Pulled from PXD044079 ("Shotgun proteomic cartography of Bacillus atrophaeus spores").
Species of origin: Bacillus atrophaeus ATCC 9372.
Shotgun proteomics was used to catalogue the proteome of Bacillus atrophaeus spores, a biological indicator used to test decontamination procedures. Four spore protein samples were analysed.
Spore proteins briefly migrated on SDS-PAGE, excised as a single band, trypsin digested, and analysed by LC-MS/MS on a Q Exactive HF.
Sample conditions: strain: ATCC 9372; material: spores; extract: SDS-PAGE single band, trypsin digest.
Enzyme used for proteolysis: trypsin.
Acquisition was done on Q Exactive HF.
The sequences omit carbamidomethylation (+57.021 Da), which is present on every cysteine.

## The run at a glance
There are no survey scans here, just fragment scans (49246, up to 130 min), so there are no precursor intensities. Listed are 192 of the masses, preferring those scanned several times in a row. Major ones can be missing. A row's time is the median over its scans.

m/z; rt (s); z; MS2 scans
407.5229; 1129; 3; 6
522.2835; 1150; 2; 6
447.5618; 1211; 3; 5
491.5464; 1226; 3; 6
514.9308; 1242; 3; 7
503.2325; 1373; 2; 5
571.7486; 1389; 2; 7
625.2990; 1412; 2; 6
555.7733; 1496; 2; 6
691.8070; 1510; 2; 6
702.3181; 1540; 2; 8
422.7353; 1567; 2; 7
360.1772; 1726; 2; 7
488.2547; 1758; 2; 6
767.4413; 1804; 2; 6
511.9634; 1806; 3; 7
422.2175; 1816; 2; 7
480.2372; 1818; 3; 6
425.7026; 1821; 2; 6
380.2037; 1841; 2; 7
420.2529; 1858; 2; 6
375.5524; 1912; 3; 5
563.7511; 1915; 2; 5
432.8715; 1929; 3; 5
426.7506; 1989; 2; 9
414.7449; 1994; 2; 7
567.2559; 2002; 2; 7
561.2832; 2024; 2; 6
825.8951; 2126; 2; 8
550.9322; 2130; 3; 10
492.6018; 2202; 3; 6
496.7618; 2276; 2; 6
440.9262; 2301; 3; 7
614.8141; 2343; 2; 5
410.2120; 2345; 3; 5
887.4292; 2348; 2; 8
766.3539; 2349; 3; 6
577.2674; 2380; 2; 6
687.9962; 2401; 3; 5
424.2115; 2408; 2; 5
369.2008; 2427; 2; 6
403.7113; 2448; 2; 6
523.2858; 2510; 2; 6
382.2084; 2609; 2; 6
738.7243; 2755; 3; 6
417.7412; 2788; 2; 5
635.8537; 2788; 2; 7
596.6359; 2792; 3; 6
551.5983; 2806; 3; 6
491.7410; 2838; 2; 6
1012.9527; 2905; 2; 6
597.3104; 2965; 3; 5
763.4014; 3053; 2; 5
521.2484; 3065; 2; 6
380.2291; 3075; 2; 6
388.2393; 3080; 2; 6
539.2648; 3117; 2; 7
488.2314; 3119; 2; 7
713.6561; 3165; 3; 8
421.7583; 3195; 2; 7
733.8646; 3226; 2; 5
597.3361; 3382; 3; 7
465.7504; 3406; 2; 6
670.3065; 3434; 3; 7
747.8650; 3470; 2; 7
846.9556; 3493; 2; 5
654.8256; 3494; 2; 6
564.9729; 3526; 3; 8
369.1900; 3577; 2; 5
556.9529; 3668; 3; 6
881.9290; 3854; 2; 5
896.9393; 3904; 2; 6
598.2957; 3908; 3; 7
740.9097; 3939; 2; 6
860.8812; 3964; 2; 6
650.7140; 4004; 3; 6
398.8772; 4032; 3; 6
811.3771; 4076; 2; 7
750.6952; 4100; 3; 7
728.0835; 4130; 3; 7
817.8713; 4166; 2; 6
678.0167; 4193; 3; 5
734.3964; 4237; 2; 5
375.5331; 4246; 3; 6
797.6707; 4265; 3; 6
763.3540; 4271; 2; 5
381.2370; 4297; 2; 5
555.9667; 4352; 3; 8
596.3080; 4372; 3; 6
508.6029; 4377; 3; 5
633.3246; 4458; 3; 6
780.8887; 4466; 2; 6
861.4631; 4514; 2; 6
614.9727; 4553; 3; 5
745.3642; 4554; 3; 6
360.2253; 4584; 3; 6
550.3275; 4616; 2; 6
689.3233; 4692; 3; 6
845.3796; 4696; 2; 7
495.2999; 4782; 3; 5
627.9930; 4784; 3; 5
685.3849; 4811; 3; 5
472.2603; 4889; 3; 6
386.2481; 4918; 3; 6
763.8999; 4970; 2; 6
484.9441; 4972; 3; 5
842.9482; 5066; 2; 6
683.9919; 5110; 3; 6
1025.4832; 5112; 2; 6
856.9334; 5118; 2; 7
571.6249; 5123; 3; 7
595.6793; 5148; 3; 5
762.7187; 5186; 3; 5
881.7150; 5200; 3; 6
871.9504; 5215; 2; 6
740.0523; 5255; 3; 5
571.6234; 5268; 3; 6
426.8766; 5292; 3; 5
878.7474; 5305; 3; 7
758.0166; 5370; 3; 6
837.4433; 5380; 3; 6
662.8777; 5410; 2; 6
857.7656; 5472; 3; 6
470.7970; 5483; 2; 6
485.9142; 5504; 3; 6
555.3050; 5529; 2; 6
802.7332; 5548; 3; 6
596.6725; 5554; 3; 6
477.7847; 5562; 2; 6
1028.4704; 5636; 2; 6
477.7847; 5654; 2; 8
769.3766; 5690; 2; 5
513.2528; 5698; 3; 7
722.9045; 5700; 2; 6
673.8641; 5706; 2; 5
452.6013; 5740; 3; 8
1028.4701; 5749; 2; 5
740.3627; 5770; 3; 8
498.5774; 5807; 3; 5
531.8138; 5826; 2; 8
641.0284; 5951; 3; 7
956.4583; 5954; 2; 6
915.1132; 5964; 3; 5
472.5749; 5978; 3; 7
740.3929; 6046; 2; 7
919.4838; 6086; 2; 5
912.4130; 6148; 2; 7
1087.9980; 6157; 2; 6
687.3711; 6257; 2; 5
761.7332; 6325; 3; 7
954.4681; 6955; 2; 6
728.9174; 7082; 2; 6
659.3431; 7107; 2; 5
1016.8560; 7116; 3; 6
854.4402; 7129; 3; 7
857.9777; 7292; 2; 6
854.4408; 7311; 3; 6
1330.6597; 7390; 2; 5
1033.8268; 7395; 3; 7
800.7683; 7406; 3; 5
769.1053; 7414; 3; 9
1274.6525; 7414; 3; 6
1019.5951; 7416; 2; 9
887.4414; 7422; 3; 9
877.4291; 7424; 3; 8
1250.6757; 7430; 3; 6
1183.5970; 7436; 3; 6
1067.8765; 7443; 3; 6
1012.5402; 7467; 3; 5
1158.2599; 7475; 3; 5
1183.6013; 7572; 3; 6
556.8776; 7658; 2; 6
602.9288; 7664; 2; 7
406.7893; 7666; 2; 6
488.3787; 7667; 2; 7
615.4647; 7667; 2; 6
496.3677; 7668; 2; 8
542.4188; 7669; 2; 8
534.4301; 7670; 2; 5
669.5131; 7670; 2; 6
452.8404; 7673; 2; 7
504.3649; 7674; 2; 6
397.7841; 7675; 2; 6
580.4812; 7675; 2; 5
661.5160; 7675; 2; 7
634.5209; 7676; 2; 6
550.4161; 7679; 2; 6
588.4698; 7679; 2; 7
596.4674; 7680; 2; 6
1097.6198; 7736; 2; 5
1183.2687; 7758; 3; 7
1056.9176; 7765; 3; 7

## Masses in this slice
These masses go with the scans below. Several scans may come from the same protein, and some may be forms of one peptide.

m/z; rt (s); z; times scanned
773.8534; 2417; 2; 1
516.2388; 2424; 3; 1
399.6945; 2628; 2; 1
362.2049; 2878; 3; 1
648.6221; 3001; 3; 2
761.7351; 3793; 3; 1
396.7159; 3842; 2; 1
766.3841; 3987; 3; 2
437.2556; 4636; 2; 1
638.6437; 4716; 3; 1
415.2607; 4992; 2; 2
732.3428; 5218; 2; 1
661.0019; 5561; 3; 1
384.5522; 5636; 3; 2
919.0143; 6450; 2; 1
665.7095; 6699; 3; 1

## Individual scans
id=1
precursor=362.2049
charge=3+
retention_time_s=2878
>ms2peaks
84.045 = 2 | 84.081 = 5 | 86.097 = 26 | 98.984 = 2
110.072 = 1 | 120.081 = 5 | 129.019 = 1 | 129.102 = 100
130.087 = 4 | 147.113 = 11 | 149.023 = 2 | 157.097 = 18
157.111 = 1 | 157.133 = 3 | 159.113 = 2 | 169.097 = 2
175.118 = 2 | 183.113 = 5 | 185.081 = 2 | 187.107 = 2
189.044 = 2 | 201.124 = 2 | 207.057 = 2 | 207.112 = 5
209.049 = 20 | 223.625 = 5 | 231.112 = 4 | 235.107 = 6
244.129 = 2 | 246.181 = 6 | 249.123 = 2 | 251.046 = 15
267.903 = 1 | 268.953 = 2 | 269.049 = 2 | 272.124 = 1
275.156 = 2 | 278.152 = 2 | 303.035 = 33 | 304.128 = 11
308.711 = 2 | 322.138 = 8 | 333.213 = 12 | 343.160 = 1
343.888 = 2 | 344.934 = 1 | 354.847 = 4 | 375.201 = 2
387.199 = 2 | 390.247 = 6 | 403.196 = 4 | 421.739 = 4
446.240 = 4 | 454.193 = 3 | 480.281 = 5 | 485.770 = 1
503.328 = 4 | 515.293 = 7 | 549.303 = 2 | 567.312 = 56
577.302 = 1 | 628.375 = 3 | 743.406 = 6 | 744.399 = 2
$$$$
Ranking: unknown
Several fragments fit a peptide of similar m/z: GVSFSVK [z=2] - 147.113 y1, 157.097 b2, 244.129 b3, 246.181 y2, 333.213 y3, 480.281 y4, 567.312 y5, 577.302 b6

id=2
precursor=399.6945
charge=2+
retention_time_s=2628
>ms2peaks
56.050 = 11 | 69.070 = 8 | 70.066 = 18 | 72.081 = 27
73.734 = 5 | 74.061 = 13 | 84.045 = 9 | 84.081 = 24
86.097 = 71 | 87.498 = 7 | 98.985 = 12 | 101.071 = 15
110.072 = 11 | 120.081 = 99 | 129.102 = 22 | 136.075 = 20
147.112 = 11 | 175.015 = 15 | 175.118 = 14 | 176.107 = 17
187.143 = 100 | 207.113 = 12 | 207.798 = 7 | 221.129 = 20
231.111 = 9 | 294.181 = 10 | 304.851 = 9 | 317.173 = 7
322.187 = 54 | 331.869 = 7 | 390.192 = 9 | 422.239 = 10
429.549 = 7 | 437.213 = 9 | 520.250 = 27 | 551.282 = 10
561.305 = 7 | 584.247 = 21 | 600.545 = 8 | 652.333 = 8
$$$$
Ranking: no confident match

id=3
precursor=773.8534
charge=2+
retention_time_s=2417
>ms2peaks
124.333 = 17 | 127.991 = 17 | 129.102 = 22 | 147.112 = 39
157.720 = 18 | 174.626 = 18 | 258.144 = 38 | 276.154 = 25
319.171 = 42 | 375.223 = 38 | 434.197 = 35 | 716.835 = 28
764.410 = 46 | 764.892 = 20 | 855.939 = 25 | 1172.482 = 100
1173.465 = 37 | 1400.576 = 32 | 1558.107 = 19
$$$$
Ranking:
- DANAERDVEGDVEK | 60%
- none of these | 40%
Peak annotations: 147.112 y1, 276.154 y2, 375.223 y3, 1172.482 b11, 1400.576 b13, 129.102 y1-H2O, 258.144 y2-H2O

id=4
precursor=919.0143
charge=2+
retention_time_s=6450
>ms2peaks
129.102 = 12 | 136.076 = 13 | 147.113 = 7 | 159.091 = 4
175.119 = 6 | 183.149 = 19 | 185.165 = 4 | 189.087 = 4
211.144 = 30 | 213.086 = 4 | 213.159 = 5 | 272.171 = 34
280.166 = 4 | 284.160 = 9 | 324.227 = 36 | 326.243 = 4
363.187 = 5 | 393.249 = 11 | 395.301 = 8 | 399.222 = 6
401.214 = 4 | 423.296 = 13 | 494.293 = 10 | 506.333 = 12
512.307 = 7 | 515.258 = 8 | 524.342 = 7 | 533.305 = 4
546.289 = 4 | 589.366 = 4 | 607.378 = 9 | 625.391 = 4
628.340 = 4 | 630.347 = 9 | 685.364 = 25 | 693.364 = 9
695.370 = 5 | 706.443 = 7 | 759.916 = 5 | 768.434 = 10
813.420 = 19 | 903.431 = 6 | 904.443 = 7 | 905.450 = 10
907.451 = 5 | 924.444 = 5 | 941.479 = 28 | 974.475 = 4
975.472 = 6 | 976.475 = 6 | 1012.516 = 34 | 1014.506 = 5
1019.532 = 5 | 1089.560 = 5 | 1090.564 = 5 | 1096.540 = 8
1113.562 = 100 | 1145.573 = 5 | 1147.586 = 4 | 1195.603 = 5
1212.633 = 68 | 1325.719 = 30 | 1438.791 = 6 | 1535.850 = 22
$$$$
Ranking:
- TSLPLLVTAQQGLNEPR | 99%
Peak annotations: 175.119 y1, 272.171 y2, 401.214 y3, 515.258 y4, 628.340 y5, 685.364 y6, 813.420 y7, 941.479 y8, 1012.516 y9, 1113.562 y10, 1212.633 y11, 1325.719 y12, 1438.791 y13, 1535.850 y14, 768.434 y14++, 189.087 b2, 399.222 b4, 512.307 b5, 625.391 b6, 924.444 y8-NH3, 1096.540 y10-NH3, 1195.603 y11-NH3, 759.916 y14-NH3++, 284.160 b3-H2O, 494.293 b5-H2O, 607.378 b6-H2O, 706.443 b7-H2O, 183.149 LP-CO internal, 185.165 LV-CO internal, 211.144 LP internal, 213.159 LV internal, 324.227 LPL internal, 326.243 LLV internal, 423.296 PLLV internal, 524.342 PLLVT internal
Another precursor seems to contribute: TAAHAIQPDIAFGVDVGIAGDTPGISEK [z=3] - 147.113 y1, 363.187 y3, 630.347 y6, 693.364 b7, 905.450 b9, 974.475 y10, 1089.560 b11

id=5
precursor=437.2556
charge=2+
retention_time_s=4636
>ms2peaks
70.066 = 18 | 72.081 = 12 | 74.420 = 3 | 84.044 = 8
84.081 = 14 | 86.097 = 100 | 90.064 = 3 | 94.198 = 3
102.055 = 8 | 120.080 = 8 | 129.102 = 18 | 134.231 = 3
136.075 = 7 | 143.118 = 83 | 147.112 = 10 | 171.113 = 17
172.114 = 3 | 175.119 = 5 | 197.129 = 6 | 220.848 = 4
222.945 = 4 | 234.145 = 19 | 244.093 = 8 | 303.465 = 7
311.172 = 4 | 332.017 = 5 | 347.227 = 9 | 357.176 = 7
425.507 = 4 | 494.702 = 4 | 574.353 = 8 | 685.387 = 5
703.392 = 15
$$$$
Ranking:
- GLENLLSK | 99%
Peak annotations: 147.112 y1, 234.145 y2, 347.227 y3, 574.353 y5, 703.392 y6, 171.113 b2, 129.102 y1-H2O, 685.387 y6-H2O, 143.118 a2, 244.093 EN internal, 357.176 LEN internal, 84.044 Imm-E-H2O, 84.081 Imm-K-NH3, 86.097 Imm-L/I, 102.055 Imm-E, 172.114 b2 iso1

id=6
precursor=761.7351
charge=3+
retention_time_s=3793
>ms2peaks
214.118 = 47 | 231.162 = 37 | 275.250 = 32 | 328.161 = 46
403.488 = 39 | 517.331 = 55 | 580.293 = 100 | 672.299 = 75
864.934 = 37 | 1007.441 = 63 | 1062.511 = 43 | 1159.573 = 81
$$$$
Ranking:
- VNNILKAPEGSPSDVEDIKEK isolated at M+1 | 90%
Peak annotations: 517.331 y4, 1062.511 y9, 1159.573 y10, 580.293 y10++, 864.934 y16++, 214.118 b2, 328.161 b3

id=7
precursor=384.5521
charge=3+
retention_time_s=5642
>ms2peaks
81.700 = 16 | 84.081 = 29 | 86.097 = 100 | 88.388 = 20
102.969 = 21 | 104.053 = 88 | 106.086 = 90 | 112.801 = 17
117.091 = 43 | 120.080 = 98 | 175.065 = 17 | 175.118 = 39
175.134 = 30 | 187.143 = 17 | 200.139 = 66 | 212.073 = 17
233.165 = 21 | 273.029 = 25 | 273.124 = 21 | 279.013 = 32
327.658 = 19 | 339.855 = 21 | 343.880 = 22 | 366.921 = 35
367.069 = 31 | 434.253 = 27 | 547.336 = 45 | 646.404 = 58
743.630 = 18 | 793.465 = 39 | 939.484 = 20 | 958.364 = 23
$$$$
Ranking:
- MNLFVLMKR | 99%
Peak annotations: 175.118 y1, 434.253 y3, 547.336 y4, 646.404 y5, 793.465 y6, 84.081 Imm-K-NH3, 86.097 Imm-L/I, 104.053 Imm-M, 120.080 Imm-F

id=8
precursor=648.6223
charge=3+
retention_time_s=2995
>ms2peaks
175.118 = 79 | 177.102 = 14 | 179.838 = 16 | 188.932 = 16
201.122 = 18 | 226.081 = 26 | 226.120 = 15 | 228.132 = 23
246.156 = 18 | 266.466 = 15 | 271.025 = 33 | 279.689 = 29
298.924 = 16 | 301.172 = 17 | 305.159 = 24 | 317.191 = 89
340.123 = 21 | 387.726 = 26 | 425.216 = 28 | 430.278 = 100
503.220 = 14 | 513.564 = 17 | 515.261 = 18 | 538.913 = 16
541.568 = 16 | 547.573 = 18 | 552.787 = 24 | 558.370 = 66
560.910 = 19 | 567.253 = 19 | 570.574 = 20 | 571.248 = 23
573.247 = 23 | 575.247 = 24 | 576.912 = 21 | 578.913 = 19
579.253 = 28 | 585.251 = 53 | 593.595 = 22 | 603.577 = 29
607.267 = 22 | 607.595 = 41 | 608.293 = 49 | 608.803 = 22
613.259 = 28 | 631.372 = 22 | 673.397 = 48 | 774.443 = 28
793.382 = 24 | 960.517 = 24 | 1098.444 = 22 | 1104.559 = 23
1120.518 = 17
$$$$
Ranking: unidentified

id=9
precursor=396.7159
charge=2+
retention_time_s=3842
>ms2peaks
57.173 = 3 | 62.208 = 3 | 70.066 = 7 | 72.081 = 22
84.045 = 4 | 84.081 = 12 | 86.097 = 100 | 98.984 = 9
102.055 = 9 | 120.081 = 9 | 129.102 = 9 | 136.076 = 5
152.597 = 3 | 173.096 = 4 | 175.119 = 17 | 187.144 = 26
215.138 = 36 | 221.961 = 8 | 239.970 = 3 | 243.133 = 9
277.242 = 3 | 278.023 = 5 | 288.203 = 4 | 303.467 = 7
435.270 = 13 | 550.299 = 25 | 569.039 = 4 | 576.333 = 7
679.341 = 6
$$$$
Ranking: unknown

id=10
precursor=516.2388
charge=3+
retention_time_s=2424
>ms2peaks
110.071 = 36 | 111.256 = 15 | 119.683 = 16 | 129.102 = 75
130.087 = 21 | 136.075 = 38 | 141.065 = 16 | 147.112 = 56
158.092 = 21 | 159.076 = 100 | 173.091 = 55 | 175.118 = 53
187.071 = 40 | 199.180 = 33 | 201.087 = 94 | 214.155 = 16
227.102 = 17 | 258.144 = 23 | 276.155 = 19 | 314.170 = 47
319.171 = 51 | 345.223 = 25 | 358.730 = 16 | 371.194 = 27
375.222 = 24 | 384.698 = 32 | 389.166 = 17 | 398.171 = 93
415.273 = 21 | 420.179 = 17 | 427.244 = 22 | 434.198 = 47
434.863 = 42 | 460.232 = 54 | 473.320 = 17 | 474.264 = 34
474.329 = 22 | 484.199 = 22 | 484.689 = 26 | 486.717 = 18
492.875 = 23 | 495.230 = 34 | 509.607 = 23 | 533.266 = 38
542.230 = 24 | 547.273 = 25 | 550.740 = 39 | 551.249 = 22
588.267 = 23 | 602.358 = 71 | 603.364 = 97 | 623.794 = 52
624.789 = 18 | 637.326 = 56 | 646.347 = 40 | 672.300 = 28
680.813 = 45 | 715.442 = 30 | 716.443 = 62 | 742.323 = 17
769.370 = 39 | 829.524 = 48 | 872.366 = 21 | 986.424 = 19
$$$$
Ranking:
- DANAERDVEGDVEK | 90%
Peak annotations: 147.112 y1, 276.155 y2, 375.222 y3, 547.273 y5, 623.794 y11++, 680.813 y12++, 187.071 b2, 129.102 y1-H2O, 130.087 y1-NH3, 258.144 y2-H2O, 672.300 y12-NH3++, 159.076 a2

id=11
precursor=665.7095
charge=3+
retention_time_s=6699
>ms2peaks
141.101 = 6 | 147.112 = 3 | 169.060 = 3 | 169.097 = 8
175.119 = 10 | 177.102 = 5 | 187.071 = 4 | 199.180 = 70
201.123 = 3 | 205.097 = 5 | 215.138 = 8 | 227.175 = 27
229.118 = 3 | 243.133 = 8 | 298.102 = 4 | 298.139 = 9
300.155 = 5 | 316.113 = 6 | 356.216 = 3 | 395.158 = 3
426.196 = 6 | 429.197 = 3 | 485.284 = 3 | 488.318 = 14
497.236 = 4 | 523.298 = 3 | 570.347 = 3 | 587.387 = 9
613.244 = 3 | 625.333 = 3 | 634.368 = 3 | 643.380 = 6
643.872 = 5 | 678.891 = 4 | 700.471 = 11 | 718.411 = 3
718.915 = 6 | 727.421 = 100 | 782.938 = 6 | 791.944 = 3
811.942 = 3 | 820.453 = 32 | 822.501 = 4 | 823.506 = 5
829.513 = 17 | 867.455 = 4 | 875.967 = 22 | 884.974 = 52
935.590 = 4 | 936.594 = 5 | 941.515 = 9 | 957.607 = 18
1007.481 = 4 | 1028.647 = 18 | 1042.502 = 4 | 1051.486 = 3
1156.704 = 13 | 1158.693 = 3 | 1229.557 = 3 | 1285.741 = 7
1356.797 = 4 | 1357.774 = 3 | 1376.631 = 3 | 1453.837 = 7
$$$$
Ranking:
- LLEGEPAEQAKELVSLLR | 99%
Peak annotations: 175.119 y1, 488.318 y4, 587.387 y5, 700.471 y6, 829.513 y7, 957.607 y8, 1028.647 y9, 1156.704 y10, 1285.741 y11, 643.380 y11++, 678.891 y12++, 1453.837 y13, 727.421 y13++, 791.944 y14++, 820.453 y15++, 884.974 y16++, 941.515 y17++, 227.175 b2, 356.216 b3, 570.347 y10-NH3++, 634.368 y11-H2O++, 718.411 y13-H2O++, 718.915 y13-NH3++, 782.938 y14-H2O++, 811.942 y15-NH3++, 875.967 y16-H2O++, 199.180 a2, 141.101 PA-CO internal, 169.060 EG-H2O internal, 169.097 PA internal, 187.071 EG internal, 201.123 SL internal, 215.138 LE-CO internal, 243.133 LE internal, 298.102 EGE-H2O internal, 298.139 EPA internal, 300.155 LEG internal, 316.113 EGE internal, 426.196 PAEQ internal, 429.197 LEGE internal, 497.236 PAEQA internal, 625.333 PAEQAK internal

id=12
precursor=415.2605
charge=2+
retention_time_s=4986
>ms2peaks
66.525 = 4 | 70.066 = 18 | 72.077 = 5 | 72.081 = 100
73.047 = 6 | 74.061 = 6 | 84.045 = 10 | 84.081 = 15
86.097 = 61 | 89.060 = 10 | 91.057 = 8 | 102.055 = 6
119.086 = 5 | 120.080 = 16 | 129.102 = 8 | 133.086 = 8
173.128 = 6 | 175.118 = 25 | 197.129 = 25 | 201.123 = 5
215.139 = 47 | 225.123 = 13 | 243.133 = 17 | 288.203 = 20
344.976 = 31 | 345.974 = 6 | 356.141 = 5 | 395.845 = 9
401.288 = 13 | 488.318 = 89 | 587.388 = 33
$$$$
Against scan 11, this peptide measures about 1165.60 Da lighter. Shared peaks include that scan's y1, y4 and y5.
Ranking:
- ELVSLLR | 99%
Peak annotations: 175.118 y1, 288.203 y2, 401.288 y3, 488.318 y4, 587.388 y5, 243.133 b2, 225.123 b2-H2O, 102.055 a1, 215.139 a2, 173.128 SL-CO internal, 201.123 SL internal, 72.081 Imm-V, 84.045 Imm-E-H2O, 86.097 Imm-L/I

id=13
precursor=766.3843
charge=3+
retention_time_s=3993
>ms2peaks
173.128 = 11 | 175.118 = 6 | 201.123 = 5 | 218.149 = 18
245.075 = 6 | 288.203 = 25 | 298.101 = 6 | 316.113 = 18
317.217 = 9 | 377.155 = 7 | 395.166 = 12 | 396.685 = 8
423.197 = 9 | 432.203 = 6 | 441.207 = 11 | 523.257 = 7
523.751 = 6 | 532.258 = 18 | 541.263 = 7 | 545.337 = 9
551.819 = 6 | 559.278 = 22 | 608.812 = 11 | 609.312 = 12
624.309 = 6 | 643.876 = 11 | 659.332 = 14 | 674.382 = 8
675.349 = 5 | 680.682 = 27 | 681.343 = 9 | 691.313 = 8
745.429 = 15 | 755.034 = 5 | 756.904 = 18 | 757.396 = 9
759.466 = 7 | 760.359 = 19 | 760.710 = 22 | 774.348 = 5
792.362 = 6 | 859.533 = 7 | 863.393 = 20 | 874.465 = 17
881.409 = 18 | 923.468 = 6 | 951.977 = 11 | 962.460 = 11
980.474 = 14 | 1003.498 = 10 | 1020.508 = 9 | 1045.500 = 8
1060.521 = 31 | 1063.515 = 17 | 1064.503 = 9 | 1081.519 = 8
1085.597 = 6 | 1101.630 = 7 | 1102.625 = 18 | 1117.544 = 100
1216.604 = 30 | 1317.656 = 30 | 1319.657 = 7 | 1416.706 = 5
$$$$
Ranking:
- EQHGGSITAVTVGGEEAEKELR | 99%
Peak annotations: 175.118 y1, 288.203 y2, 545.337 y4, 674.382 y5, 745.429 y6, 874.465 y7, 1003.498 y8, 1060.521 y9, 1117.544 y10, 559.278 y10++, 1216.604 y11, 608.812 y11++, 1317.656 y12, 659.332 y12++, 1416.706 y13, 923.468 y18++, 951.977 y19++, 1020.508 y20++, 680.682 y20+++, 395.166 b3, 881.409 b9, 441.207 b9++, 980.474 b10, 1081.519 b11, 541.263 b11++, 377.155 b3-H2O, 691.313 b7-H2O, 792.362 b8-H2O, 396.685 b8-H2O++, 863.393 b9-H2O, 432.203 b9-H2O++, 962.460 b10-H2O, 1063.515 b11-H2O, 1064.503 b11-NH3, 532.258 b11-H2O++, 760.710 precursor-NH3+++, 173.128 SI-CO internal, 201.123 SI internal, 298.101 GEE-H2O internal, 316.113 GEE internal, 609.312 y11++ iso1

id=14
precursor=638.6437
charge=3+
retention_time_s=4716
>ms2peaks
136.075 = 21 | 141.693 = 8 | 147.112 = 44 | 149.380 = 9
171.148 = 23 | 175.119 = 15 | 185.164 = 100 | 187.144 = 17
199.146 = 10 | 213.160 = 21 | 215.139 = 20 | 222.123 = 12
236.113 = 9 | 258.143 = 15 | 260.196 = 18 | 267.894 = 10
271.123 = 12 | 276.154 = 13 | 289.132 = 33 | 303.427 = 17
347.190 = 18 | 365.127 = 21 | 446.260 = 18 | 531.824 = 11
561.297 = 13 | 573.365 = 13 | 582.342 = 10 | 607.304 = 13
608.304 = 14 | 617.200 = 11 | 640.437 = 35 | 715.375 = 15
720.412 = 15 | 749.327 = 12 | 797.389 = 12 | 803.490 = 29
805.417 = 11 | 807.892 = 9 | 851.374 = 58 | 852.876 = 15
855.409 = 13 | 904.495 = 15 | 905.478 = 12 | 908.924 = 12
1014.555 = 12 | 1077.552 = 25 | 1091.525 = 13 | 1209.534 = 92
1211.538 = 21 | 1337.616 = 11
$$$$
Ranking:
- VIGFCKPEQMYDVAEK | 99%
Peak annotations: 147.112 y1, 276.154 y2, 347.190 y3, 446.260 y4, 561.297 y5, 1209.534 y10, 1337.616 y11, 749.327 y12++, 851.374 y14++, 213.160 b2, 258.143 y2-H2O, 185.164 a2, 289.132 CK internal, 365.127 GFC internal, 136.075 Imm-Y

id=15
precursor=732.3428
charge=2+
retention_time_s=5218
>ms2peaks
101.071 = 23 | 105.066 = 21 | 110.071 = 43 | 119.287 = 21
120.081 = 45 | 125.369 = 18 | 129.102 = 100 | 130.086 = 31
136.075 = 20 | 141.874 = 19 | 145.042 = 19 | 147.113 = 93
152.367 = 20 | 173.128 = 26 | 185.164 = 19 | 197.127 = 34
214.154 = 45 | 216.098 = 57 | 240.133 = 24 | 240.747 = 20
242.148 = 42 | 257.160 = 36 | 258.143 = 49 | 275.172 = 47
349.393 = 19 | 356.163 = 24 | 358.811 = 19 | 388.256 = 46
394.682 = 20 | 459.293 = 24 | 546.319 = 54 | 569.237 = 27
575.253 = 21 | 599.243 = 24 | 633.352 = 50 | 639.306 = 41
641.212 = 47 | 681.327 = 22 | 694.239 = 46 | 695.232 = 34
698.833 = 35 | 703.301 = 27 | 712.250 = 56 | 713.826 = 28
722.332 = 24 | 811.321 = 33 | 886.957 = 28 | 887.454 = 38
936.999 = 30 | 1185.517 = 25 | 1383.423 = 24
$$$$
Ranking: unassigned

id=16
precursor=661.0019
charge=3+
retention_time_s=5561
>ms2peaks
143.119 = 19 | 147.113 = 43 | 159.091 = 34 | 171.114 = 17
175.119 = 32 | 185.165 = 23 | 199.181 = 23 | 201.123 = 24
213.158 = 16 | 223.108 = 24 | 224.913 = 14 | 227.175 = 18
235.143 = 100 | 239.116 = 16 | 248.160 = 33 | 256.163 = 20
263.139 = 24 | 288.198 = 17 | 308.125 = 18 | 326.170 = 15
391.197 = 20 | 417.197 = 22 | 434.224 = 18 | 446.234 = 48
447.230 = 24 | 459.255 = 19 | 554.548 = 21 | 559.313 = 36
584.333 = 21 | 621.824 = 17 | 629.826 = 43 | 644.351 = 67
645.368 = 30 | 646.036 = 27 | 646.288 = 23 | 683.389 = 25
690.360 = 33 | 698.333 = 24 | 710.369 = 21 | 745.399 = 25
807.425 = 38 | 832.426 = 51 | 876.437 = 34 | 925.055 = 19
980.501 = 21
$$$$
Ranking:
- YVQVKEEICSWINQGK | 99%
Peak annotations: 147.113 y1, 446.234 y4, 559.313 y5, 745.399 y6, 832.426 y7, 263.139 b2, 391.197 b3, 876.437 b7, 235.143 a2, 159.091 Imm-W

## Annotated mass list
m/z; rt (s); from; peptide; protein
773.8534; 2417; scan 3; DANAERDVEGDVEK (uncertain); Electron transfer flavoprotein subunit beta (A0ABM5LZL8), if the peptide is right
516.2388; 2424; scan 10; DANAERDVEGDVEK; Electron transfer flavoprotein subunit beta (A0ABM5LZL8)
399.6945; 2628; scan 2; unknown; -
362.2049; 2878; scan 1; unknown; -
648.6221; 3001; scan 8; unknown; -
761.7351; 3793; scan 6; VNNILKAPEGSPSDVEDIKEK isolated at M+1; cysI
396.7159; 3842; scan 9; unknown; -
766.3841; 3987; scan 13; EQHGGSITAVTVGGEEAEKELR; Electron transfer flavoprotein subunit beta (A0ABM5LZL8)
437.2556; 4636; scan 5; GLENLLSK; AraR (A0ABM5M161)
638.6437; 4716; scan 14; VIGFCKPEQMYDVAEK; cysI
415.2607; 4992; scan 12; ELVSLLR; Electron transfer flavoprotein subunit beta (A0ABM5LZL8)
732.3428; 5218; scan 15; unknown; -
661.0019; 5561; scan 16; YVQVKEEICSWINQGK; AraR (A0ABM5M161)
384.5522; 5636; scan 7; MNLFVLMKR; Electron transfer flavoprotein subunit beta (A0ABM5LZL8)
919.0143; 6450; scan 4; TSLPLLVTAQQGLNEPR; Electron transfer flavoprotein subunit beta (A0ABM5LZL8)
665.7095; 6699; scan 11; LLEGEPAEQAKELVSLLR; Electron transfer flavoprotein subunit beta (A0ABM5LZL8)

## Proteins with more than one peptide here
- Scans 4, 7, 10, 11, 12 and 13: 6 peptides of Electron transfer flavoprotein subunit beta (BATR1942_12025, A0ABM5LZL8). These scans cover residues 1-9, 49-70, 152-165, 168-184 and 234-251 of its 257 residues. Scan 3 may belong here too.
- Scans 5 and 16: 2 peptides of AraR (BATR1942_14970, A0ABM5M161). These scans cover residues 5-20 and 127-134 of its 361 residues.
- Scans 6 and 14: 2 peptides of Sulfite reductase [NADPH] hemoprotein beta-component (cysI, A0ABM5M115). These scans cover residues 2-22 and 274-289 of its 573 residues.